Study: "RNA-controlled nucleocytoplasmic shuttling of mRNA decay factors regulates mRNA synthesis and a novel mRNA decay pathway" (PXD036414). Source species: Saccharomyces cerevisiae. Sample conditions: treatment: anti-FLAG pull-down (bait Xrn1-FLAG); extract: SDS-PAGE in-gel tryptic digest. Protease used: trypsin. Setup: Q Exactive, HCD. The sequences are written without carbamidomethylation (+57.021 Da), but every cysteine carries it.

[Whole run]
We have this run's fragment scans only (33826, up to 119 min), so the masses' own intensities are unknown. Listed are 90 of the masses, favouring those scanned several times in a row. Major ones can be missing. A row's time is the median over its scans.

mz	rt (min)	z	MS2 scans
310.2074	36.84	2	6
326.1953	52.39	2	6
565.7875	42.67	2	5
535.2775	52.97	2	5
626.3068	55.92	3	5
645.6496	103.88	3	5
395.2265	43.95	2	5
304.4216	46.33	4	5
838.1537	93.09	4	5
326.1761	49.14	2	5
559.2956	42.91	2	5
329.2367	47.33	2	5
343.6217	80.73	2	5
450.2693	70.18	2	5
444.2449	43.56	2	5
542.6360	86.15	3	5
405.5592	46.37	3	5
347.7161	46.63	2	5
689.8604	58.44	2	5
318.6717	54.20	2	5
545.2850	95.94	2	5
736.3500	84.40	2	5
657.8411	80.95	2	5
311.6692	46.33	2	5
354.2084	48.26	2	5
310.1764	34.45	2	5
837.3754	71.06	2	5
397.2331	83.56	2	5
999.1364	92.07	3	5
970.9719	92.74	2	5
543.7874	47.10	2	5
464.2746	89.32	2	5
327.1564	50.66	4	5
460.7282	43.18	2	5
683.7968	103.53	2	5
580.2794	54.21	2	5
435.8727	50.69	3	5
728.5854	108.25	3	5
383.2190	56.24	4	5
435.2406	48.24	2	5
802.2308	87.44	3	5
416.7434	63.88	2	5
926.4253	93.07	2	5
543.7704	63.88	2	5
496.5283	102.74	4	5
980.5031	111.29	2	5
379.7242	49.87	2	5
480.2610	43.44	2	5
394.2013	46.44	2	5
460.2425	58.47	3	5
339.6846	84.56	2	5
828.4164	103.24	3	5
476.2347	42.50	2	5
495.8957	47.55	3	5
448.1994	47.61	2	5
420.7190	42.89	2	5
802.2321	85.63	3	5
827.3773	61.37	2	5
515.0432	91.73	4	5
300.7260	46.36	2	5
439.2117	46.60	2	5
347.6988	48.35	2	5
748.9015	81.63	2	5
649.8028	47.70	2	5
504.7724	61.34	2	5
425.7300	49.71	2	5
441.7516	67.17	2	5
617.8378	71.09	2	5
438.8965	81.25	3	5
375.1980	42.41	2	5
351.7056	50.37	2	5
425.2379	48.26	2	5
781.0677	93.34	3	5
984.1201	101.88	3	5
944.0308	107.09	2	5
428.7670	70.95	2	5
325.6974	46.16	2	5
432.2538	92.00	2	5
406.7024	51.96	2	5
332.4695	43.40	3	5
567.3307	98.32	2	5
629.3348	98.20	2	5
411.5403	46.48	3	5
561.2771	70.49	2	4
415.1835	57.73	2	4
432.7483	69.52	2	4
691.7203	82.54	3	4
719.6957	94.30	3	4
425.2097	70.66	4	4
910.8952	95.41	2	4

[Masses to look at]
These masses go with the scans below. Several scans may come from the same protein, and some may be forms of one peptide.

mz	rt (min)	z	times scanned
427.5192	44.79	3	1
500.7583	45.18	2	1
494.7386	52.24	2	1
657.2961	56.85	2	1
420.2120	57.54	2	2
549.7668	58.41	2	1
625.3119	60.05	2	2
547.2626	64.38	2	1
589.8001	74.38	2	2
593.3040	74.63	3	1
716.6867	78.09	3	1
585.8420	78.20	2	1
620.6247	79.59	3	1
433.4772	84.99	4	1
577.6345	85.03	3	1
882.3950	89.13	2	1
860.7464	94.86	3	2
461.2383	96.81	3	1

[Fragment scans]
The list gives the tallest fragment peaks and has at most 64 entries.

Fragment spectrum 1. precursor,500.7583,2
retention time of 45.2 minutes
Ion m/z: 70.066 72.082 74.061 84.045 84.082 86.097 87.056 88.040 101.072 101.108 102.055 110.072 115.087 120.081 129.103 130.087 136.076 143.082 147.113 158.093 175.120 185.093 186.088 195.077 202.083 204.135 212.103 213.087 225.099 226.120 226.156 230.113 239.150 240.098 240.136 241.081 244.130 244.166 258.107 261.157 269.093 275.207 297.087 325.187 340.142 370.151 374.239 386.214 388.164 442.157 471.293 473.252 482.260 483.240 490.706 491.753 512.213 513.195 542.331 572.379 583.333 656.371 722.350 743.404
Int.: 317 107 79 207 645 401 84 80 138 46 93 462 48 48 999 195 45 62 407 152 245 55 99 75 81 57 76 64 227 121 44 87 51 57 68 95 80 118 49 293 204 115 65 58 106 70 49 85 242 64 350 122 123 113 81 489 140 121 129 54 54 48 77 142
Peptide candidates:
  QESNAPINK (prob. 0.99)
Protein: Serine/threonine-protein kinase BUR1 (SGV1, P23293)
Peak assignments: 129.10 = y1-H2O | 84.08 = imm. K-NH3 | 491.75 = parent-H2O^2 | 147.11 = y1 | 86.10 = imm. L/I | 471.29 = y4 | 70.07 = imm. P | 261.16 = y2 | 84.05 = imm. E-H2O | 130.09 = y1-NH3 | 743.40 = y7 | 512.21 = b5-H2O | 101.07 = a1 | 542.33 = y5 | 513.20 = b5-NH3 | 241.08 = b2-NH3 | 102.06 = imm. E | 230.11 = a2 | 87.06 = imm. N | 244.13 = y2-NH3 | 722.35 = b7-H2O | 442.16 = b4-NH3 | 325.19 = int PIN | 240.10 = b2-H2O | 258.11 = b2 | 374.24 = y3 | 656.37 = y6 | 101.11 = imm. K

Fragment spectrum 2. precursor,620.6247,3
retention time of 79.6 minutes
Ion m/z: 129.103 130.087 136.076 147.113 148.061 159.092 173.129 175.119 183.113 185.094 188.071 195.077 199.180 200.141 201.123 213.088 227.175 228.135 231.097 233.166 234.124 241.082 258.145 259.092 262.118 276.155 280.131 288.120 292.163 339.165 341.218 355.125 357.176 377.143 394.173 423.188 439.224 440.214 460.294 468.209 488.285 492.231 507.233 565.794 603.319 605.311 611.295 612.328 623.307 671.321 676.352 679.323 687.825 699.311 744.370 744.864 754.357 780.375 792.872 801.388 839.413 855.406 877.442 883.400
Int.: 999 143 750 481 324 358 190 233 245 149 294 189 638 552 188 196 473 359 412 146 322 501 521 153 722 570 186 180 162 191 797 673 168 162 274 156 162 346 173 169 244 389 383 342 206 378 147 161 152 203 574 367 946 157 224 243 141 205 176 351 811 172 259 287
Peptide candidates:
  EENIEDYKYAITDEK (prob. 0.99)
Protein: Nucleolar complex protein 2 (NOC2, P39744)
Peak assignments: 129.10 = y1-H2O | 687.83 = y11^2 | 839.41 = y7 | 136.08 = imm. Y | 355.13 = b3-H2O | 676.35 = y6 | 276.16 = y2 | 200.14 = int NI-CO | 258.15 = y2-H2O | 241.08 = b2-H2O | 147.11 = y1 | 231.10 = a2 | 492.23 = y4 | 605.31 = y5 | 679.32 = y11-NH3^2 | 228.14 = int NI | 801.39 = y13^2 | 565.79 = y9^2 | 744.37 = y12^2 | 339.17 = int ENI-H2O | 792.87 = b13^2 | 468.21 = b4-H2O | 357.18 = int ENI | 259.09 = b2 | 623.31 = y10^2 | 130.09 = y1-NH3

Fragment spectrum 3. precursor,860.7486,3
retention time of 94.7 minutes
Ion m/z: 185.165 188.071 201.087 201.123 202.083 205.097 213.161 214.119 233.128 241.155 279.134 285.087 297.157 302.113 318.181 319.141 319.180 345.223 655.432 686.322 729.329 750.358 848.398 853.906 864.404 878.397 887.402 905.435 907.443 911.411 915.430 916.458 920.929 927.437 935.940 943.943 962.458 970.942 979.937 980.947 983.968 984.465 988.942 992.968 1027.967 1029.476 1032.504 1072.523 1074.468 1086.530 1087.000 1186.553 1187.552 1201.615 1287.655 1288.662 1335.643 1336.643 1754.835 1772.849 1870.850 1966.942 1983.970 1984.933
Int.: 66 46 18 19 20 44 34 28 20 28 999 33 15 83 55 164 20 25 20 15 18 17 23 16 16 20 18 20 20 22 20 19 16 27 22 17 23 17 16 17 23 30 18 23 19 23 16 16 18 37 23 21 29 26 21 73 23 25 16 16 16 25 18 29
Peptide candidates: unknown

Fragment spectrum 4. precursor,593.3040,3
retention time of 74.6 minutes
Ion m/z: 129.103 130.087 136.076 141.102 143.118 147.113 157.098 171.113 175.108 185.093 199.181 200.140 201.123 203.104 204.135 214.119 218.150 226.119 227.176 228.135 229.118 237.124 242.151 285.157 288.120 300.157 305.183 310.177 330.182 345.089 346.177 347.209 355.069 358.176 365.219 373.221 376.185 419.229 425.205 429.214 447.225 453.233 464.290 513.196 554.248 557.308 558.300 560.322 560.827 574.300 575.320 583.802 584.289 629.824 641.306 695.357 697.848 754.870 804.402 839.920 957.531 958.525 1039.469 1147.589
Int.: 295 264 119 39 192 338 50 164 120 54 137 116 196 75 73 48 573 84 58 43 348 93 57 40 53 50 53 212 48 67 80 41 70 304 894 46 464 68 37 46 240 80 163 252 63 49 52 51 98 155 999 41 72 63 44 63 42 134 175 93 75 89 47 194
Peptide candidates:
  VAVNLNKEENIEDYK (prob. 0.99)
Protein: Nucleolar complex protein 2 (NOC2, P39744)
Peak assignments: 147.11 = y1 | 129.10 = y1-H2O | 130.09 = y1-NH3 | 310.18 = y2 | 143.12 = a2 | 804.40 = y13^2 | 171.11 = b2 | 754.87 = y12^2 | 136.08 = imm. Y | 839.92 = y14^2 | 584.29 = y9^2 | 554.25 = y4 | 1039.47 = y8 | 641.31 = y10^2 | 697.85 = y11^2 | 285.16 = int AVN | 425.21 = y3

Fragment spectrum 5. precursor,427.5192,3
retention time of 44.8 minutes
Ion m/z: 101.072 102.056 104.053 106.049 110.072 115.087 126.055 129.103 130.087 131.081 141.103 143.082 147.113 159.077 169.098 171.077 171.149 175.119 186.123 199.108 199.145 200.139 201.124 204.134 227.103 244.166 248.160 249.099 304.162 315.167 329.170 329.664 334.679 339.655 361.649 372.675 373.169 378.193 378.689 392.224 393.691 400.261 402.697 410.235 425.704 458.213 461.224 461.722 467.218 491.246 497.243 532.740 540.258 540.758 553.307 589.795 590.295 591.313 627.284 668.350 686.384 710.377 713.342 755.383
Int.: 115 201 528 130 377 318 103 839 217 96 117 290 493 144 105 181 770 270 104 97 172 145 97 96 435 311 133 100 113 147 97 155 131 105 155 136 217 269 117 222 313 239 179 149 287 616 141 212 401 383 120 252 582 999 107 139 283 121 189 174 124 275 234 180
Peptide candidates:
  ESMEEQDKER (prob. 0.99)
Protein: Nucleolar complex protein 2 (NOC2, P39744)
Peak assignments: 458.21 = y7-H2O^2 | 104.05 = imm. M | 467.22 = y7^2 | 393.69 = y6-H2O^2 | 175.12 = y1 | 532.74 = y8^2 | 102.06 = a1 | 402.70 = y6^2 | 329.66 = y5-NH3^2 | 101.07 = imm. Q | 304.16 = y2 | 329.17 = y5-H2O^2

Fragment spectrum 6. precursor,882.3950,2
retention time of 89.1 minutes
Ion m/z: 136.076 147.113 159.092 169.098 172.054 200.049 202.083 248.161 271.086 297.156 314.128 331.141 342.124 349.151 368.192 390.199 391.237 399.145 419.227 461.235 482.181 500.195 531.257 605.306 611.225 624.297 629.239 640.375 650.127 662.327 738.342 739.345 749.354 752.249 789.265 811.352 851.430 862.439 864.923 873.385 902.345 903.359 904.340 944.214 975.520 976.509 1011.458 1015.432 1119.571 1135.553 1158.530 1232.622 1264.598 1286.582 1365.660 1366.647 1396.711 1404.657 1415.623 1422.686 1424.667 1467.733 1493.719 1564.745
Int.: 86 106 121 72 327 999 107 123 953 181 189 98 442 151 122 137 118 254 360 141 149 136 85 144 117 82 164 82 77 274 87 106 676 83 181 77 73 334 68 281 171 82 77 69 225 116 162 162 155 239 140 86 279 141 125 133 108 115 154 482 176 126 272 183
Peptide candidates:
  NSFEQFCINYANEK (prob. 0.90)
Protein: Myosin-2 (MYO2, P19524) (or a close relative)
Peak assignments: 873.39 = parent-H2O^2 | 1011.46 = y8 | 1415.62 = y11 | 349.15 = b3 | 1286.58 = y10 | 461.24 = y4 | 1158.53 = y9 | 390.20 = y3 | 202.08 = b2 | 147.11 = y1 | 331.14 = b3-H2O | 738.34 = y6 | 136.08 = imm. Y | 624.30 = y5 | 851.43 = y7

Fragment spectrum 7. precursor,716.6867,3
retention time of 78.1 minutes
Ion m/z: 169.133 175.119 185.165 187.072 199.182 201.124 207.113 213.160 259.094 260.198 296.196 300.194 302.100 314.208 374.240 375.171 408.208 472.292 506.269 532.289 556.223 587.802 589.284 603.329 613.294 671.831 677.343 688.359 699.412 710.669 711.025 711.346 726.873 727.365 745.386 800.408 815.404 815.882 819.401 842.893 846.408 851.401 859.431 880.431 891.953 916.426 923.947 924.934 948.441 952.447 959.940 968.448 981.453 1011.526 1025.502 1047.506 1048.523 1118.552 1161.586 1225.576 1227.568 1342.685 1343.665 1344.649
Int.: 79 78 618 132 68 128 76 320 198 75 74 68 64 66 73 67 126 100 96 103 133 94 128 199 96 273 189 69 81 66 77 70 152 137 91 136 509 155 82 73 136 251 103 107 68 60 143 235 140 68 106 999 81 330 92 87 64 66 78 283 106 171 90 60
Peptide candidates:
  VLSFACQPEKENGSESPLR (prob. 0.99)
Protein: Nucleolar complex protein 2 (NOC2, P39744)
Peak assignments: 968.45 = y17^2 | 185.17 = a2 | 213.16 = b2 | 671.83 = y12^2 | 851.40 = y15^2 | 924.93 = y16^2 | 815.88 = y14^2 | 727.37 = y7-H2O | 201.12 = int LS | 959.94 = y17-NH3^2 | 859.43 = y8 | 472.29 = y4 | 745.39 = y7 | 175.12 = y1 | 842.89 = y15-NH3^2 | 688.36 = y6 | 300.19 = b3 | 916.43 = y16-NH3^2

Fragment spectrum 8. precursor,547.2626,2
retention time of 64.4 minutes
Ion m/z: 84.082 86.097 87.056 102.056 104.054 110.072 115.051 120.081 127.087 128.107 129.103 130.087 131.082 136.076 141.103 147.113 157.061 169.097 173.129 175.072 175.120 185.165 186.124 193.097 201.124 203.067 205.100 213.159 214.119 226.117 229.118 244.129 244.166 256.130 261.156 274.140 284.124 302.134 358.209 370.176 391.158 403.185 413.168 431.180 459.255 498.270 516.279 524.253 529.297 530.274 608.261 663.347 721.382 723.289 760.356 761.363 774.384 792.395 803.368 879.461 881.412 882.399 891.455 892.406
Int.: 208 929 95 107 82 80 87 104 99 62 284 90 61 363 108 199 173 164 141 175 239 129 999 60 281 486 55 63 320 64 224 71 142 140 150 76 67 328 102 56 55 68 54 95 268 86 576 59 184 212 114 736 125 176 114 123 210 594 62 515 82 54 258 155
Peptide candidates:
  SDVEFGPTNK (prob. 0.99)
Protein: Nucleolar complex protein 2 (NOC2, P39744)
Peak assignments: 663.35 = y6 | 792.40 = y7 | 516.28 = y5 | 203.07 = b2 | 302.13 = b3 | 129.10 = y1-H2O | 459.26 = y4 | 891.46 = y8 | 774.38 = y7-H2O | 84.08 = imm. K-NH3 | 147.11 = y1 | 175.07 = a2 | 261.16 = y2 | 256.13 = int GPT | 102.06 = imm. E | 120.08 = imm. F | 87.06 = imm. N | 431.18 = b4 | 130.09 = y1-NH3 | 498.27 = y5-H2O | 274.14 = a3 | 244.13 = y2-NH3 | 403.19 = a4 | 284.12 = b3-H2O | 413.17 = b4-H2O

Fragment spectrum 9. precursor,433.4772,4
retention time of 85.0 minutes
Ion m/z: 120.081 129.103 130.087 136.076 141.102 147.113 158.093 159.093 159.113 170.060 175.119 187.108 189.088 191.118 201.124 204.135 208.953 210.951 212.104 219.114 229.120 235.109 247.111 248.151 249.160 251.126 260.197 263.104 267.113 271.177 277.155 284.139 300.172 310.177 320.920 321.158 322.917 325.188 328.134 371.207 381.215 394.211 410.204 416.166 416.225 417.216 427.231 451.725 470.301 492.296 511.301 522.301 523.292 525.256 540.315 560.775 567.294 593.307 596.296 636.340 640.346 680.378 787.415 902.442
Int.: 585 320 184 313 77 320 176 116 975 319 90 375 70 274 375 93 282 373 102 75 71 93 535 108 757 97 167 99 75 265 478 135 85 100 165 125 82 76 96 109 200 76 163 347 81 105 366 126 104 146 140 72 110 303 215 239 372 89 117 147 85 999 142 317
Peptide candidates:
  KSPNLAAFDFEHNIK (prob. 0.99)
Protein: Nucleolar complex protein 2 (NOC2, P39744)
Peak assignments: 120.08 = imm. F | 427.23 = b4 | 129.10 = y1-H2O | 147.11 = y1 | 902.44 = y7 | 525.26 = y8^2 | 560.78 = y9^2 | 540.32 = b5 | 130.09 = y1-NH3 | 260.20 = y2 | 410.20 = b4-NH3 | 787.42 = y6 | 511.30 = y4 | 451.73 = y7^2 | 596.30 = y10^2 | 523.29 = b5-NH3 | 640.35 = y5 | 325.19 = int PNL | 394.21 = y6^2 | 522.30 = b5-H2O

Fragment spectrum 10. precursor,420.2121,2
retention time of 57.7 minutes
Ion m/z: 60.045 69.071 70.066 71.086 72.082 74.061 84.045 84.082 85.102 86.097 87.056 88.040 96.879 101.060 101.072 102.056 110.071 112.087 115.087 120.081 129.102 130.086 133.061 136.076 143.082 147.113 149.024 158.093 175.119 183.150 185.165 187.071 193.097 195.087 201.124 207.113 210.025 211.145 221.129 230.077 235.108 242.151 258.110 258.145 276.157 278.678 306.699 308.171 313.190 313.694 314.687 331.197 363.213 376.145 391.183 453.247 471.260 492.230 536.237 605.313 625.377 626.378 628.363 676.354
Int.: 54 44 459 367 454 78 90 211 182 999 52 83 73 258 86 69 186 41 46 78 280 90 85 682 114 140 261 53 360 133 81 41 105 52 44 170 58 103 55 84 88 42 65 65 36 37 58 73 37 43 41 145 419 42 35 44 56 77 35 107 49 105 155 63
Compared with scan 2, this peptide measures about 1020.44 Da lighter. Recurring here: that scan's y1, y2, y4, y5 and y6.
Peptide candidates:
  YAITDEK (prob. 0.99)
Protein: Nucleolar complex protein 2 (NOC2, P39744)
Peak assignments: 86.10 = imm. L/I | 136.08 = imm. Y | 129.10 = y1-H2O | 84.08 = imm. K-NH3 | 207.11 = a2 | 147.11 = y1 | 605.31 = y5 | 84.05 = imm. E-H2O | 130.09 = y1-NH3 | 235.11 = b2 | 88.04 = imm. D | 74.06 = imm. T | 492.23 = y4 | 102.06 = imm. E | 258.15 = y2-H2O | 676.35 = y6 | 276.16 = y2 | 391.18 = y3

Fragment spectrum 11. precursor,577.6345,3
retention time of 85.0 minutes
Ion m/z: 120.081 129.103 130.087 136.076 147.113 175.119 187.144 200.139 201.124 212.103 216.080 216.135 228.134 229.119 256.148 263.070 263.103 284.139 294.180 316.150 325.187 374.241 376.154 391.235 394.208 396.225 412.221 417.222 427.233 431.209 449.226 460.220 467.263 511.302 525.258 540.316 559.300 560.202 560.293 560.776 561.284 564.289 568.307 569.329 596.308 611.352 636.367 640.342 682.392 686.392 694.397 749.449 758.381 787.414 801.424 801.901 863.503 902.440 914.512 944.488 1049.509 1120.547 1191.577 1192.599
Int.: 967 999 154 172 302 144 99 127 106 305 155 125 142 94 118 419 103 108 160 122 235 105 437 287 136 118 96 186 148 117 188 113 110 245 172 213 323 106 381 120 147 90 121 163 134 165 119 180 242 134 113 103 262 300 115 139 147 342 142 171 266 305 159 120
Same neutral mass as scan 9, in a different charge state and at about the same time. The peaks in common include scan 9's y1, y4, y5, y6, y6^2, y7, y8^2 and y9^2.
Peptide candidates:
  KSPNLAAFDFEHNIK (prob. 0.99)
Protein: Nucleolar complex protein 2 (NOC2, P39744)
Peak assignments: 129.10 = y1-H2O | 120.08 = imm. F | 902.44 = y7 | 1120.55 = y9 | 212.10 = int PN | 147.11 = y1 | 787.41 = y6 | 1049.51 = y8 | 758.38 = y13^2 | 511.30 = y4 | 682.39 = b7 | 325.19 = int PNL | 540.32 = b5 | 640.34 = y5 | 525.26 = y8^2 | 944.49 = b9 | 611.35 = b6 | 1191.58 = y10 | 130.09 = y1-NH3 | 427.23 = b4 | 228.13 = int NL | 801.90 = y14^2 | 394.21 = y6^2 | 200.14 = int NL-CO | 216.14 = b2 | 560.78 = y9^2 | 396.23 = int PNLA | 467.26 = int PNLAA | 374.24 = y3 | 263.10 = int FD | 412.22 = int SPNL

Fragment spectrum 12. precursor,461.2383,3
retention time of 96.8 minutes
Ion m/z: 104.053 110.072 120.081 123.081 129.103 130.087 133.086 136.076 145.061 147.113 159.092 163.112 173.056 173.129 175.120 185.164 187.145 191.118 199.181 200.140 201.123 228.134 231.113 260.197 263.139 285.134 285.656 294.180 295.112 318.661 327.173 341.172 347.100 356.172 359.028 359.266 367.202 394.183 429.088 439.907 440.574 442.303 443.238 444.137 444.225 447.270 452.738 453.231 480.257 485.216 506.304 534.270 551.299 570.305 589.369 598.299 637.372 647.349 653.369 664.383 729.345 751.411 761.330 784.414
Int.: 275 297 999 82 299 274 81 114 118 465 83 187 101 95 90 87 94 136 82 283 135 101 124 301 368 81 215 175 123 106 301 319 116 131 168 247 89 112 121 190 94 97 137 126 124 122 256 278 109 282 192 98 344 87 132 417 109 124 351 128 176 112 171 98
Peptide candidates:
  AFHELMFM[Oxidation]VLK (prob. 0.99)
Protein: Nucleolar complex protein 2 (NOC2, P39744)
Peak assignments: 120.08 = imm. F | 147.11 = y1 | 598.30 = b5 | 653.37 = y5 | 260.20 = y2 | 129.10 = y1-H2O | 110.07 = imm. H | 485.22 = b4 | 104.05 = imm. M | 130.09 = y1-NH3 | 359.27 = y3 | 506.30 = y4 | 439.91 = parent-CH4SO^3 | 729.35 = b6 | 191.12 = a2 | 589.37 = y5-CH4SO | 356.17 = b3 | 394.18 = int FM[Oxidation]V | 784.41 = y6 | 442.30 = y4-CH4SO | 570.31 = a5

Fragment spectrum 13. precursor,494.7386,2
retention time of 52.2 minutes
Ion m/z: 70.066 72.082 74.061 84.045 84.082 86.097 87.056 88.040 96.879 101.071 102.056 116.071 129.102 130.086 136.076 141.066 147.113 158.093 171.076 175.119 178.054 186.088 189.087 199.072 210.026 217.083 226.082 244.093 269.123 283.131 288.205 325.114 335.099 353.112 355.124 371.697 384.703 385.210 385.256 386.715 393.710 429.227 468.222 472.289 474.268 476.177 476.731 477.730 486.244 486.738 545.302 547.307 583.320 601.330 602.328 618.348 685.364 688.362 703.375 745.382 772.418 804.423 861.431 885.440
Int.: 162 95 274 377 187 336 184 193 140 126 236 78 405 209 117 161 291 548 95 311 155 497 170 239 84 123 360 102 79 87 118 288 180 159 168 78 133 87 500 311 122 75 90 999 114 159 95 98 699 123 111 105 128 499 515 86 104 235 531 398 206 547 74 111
Against scan 7, the neutral mass is about 1159.58 Da lighter. The peaks in common include that scan's y1, y4, y6 and y7.
Peptide candidates:
  ENGSESPLR (prob. 0.99)
Protein: Nucleolar complex protein 2 (NOC2, P39744)
Peak assignments: 472.29 = y4 | 158.09 = y1-NH3 | 385.26 = y3 | 601.33 = y5 | 745.38 = y7 | 84.05 = imm. E-H2O | 226.08 = b2-H2O | 86.10 = imm. L/I | 175.12 = y1 | 102.06 = a1 | 688.36 = y6 | 87.06 = imm. N | 70.07 = imm. P | 583.32 = y5-H2O | 288.21 = y2 | 244.09 = b2
Looks chimeric with: NATTGAGELR, 2+, precursor 495.26. Ions: 186.09 = b2 | 474.27 = y4 | 545.30 = y5 | 602.33 = y6 | 703.38 = y7 | 804.42 = y8

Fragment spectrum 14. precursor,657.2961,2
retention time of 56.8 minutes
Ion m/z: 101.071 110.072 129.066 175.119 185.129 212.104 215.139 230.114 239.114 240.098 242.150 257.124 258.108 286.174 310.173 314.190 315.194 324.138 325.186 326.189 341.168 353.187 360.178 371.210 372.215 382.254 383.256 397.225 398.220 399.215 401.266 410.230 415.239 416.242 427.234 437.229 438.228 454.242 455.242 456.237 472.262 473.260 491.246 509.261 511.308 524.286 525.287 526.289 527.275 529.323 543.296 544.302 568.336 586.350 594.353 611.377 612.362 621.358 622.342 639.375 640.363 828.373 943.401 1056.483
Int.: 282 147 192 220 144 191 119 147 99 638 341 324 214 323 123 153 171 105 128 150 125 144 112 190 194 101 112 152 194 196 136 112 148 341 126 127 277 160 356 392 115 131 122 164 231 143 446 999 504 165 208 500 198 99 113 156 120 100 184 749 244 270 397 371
Peptide candidates:
  EQLDDSSTQYK (prob. 0.99)
Protein: U1 small nuclear ribonucleoprotein component SNU71 (SNU71, P53207)
Peak assignments: 240.10 = b2-H2O | 943.40 = y8 | 1056.48 = y9 | 101.07 = imm. Q | 828.37 = y7 | 258.11 = b2 | 230.11 = a2 | 310.17 = y2

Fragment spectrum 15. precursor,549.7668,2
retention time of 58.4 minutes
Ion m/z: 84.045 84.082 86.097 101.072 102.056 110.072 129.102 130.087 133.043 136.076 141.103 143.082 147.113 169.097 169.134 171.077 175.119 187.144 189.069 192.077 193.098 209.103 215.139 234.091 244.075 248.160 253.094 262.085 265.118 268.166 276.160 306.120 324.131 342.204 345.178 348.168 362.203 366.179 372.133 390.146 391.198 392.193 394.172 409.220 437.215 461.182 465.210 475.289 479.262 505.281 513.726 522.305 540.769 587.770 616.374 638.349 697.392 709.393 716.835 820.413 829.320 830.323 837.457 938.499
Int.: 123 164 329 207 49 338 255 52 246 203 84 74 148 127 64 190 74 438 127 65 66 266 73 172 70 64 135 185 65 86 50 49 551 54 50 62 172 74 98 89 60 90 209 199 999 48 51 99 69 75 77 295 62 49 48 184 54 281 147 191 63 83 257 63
Peptide candidates:
  CTQAYLNTK (prob. 0.99)
Protein: Nucleolar complex protein 2 (NOC2, P39744)
Peak assignments: 86.10 = imm. L/I | 709.39 = y6 | 837.46 = y7 | 129.10 = y1-H2O | 133.04 = a1 | 101.07 = imm. Q | 136.08 = imm. Y | 820.41 = y7-NH3 | 262.09 = b2 | 638.35 = y5 | 362.20 = y3 | 234.09 = a2 | 84.08 = imm. K-NH3 | 147.11 = y1 | 84.05 = imm. Q-NH3 | 475.29 = y4 | 372.13 = b3-H2O | 390.15 = b3 | 244.08 = b2-H2O | 248.16 = y2 | 938.50 = y8 | 540.77 = parent-H2O^2 | 391.20 = int YLN | 130.09 = y1-NH3 | 345.18 = y3-NH3 | 461.18 = b4

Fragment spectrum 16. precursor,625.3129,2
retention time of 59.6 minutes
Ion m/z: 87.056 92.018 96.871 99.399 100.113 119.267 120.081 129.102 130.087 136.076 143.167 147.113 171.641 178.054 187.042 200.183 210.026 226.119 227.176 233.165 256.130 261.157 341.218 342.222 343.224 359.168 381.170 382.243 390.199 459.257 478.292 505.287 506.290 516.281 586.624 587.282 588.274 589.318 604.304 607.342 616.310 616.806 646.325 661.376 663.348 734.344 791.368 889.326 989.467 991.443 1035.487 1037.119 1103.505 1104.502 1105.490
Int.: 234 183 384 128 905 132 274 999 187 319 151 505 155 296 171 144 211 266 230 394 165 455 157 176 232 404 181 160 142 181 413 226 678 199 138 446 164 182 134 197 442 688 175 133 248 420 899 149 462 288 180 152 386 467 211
Against scan 8, the neutral mass is about 156.10 Da heavier. Recurring here: scan 8's y1, y2, y4, y5 and y6. Moved by the same mass: scan 8's b2 to 359.17 (b3 here), b4 to 587.28 (b5 here).
Peptide candidates:
  RSDVEFGPTNK (prob. 0.99)
Protein: Nucleolar complex protein 2 (NOC2, P39744)
Peak assignments: 129.10 = y1-H2O | 791.37 = b7 | 616.81 = parent-NH3^2 | 147.11 = y1 | 1104.50 = b10 M+1 | 989.47 = b9 | 261.16 = y2 | 587.28 = b5 | 616.31 = parent-H2O^2 | 734.34 = b6 | 359.17 = b3 | 1103.51 = b10 | 120.08 = imm. F | 663.35 = y6 | 87.06 = imm. N | 516.28 = y5 | 130.09 = y1-NH3 | 459.26 = y4 | 646.33 = y6-NH3 | 256.13 = int GPT

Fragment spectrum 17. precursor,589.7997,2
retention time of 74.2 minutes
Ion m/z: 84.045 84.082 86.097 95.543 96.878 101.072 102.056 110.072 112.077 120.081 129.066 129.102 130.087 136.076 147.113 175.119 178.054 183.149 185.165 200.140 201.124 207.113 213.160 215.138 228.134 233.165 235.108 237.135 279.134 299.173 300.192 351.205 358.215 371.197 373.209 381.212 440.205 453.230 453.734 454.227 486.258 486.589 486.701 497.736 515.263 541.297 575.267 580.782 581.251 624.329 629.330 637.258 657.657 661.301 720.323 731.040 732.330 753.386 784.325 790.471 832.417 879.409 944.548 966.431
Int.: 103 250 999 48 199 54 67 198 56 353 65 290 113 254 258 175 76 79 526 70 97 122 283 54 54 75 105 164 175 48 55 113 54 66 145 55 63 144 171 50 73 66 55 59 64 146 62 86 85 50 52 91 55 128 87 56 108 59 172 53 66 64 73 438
Against scan 7, the neutral mass is about 969.45 Da lighter. Recurring here: scan 7's b2 and b3. Shifted by that mass, divided by the ion's charge: scan 7's y16^2 to 440.21 (y7^2 here).
Peptide candidates:
  VLSFACQPEK (prob. 0.99)
Protein: Nucleolar complex protein 2 (NOC2, P39744)
Peak assignments: 86.10 = imm. L/I | 185.17 = a2 | 966.43 = y8 | 120.08 = imm. F | 129.10 = y1-H2O | 213.16 = b2 | 147.11 = y1 | 84.08 = imm. K-NH3 | 373.21 = y3 | 661.30 = y5 | 207.11 = int SF-CO | 130.09 = y1-NH3 | 732.33 = y6 | 235.11 = int SF | 84.05 = imm. E-H2O | 201.12 = int LS | 580.78 = parent-H2O^2 | 102.06 = imm. E | 879.41 = y7 | 440.21 = y7^2 | 300.19 = b3 | 101.07 = imm. Q

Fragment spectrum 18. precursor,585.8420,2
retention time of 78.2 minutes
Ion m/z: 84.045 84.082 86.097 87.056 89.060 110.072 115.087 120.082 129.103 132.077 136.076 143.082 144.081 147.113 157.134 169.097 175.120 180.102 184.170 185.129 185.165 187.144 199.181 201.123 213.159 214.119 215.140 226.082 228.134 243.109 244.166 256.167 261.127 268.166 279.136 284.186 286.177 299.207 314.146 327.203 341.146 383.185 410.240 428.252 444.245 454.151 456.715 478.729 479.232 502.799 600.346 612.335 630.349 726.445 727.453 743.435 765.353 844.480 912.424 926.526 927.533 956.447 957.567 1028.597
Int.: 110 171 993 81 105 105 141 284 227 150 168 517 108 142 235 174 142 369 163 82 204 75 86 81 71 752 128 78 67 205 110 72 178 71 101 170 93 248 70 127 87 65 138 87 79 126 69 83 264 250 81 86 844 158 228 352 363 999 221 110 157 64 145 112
Peptide candidates:
  AAAITLPEGTVK (prob. 0.99)
Protein: U1 small nuclear ribonucleoprotein component SNU71 (SNU71, P53207)
Peak assignments: 844.48 = y8 | 86.10 = imm. L/I | 630.35 = y6 | 214.12 = b3 | 143.08 = b2 | 743.44 = y7 | 299.21 = a4 | 157.13 = int AI-CO | 129.10 = y1-H2O | 84.08 = imm. K-NH3 | 957.57 = y9 | 147.11 = y1 | 115.09 = a2 | 410.24 = b5-H2O | 215.14 = int IT | 327.20 = b4 | 1028.60 = y10 | 84.05 = imm. E-H2O | 286.18 = int AIT | 428.25 = b5 | 612.34 = y6-H2O | 185.13 = int AI | 201.12 = int TV | 187.14 = int IT-CO | 256.17 = int AAI | 268.17 = int AIT-H2O

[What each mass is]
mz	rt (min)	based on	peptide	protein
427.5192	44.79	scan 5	ESMEEQDKER	NOC2
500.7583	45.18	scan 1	QESNAPINK	SGV1
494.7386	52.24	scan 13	ENGSESPLR	NOC2
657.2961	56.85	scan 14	EQLDDSSTQYK	SNU71
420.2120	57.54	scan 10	YAITDEK	NOC2
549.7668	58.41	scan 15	CTQAYLNTK	NOC2
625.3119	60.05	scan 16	RSDVEFGPTNK	NOC2
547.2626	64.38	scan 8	SDVEFGPTNK	NOC2
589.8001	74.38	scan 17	VLSFACQPEK	NOC2
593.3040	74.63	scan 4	VAVNLNKEENIEDYK	NOC2
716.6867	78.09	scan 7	VLSFACQPEKENGSESPLR	NOC2
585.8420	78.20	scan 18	AAAITLPEGTVK	SNU71
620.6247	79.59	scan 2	EENIEDYKYAITDEK	NOC2
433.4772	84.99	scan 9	KSPNLAAFDFEHNIK	NOC2
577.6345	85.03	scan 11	KSPNLAAFDFEHNIK	NOC2
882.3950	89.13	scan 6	NSFEQFCINYANEK	MYO2 (or a close relative)
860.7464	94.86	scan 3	unknown	-
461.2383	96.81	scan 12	AFHELMFM[Oxidation]VLK	NOC2

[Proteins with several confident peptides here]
- Scans 2, 4, 5, 7, 8, 9, 10, 11, 12, 13, 15, 16 and 17: 12 peptides of Nucleolar complex protein 2 (NOC2, P39744). These scans cover residues 208-240, 451-469, 534-557, 629-639 and 676-685 of its 710 residues.
- Scans 14 and 18: 2 peptides of U1 small nuclear ribonucleoprotein component SNU71 (SNU71, P53207). These scans cover residues 254-264 and 468-479 of its 620 residues.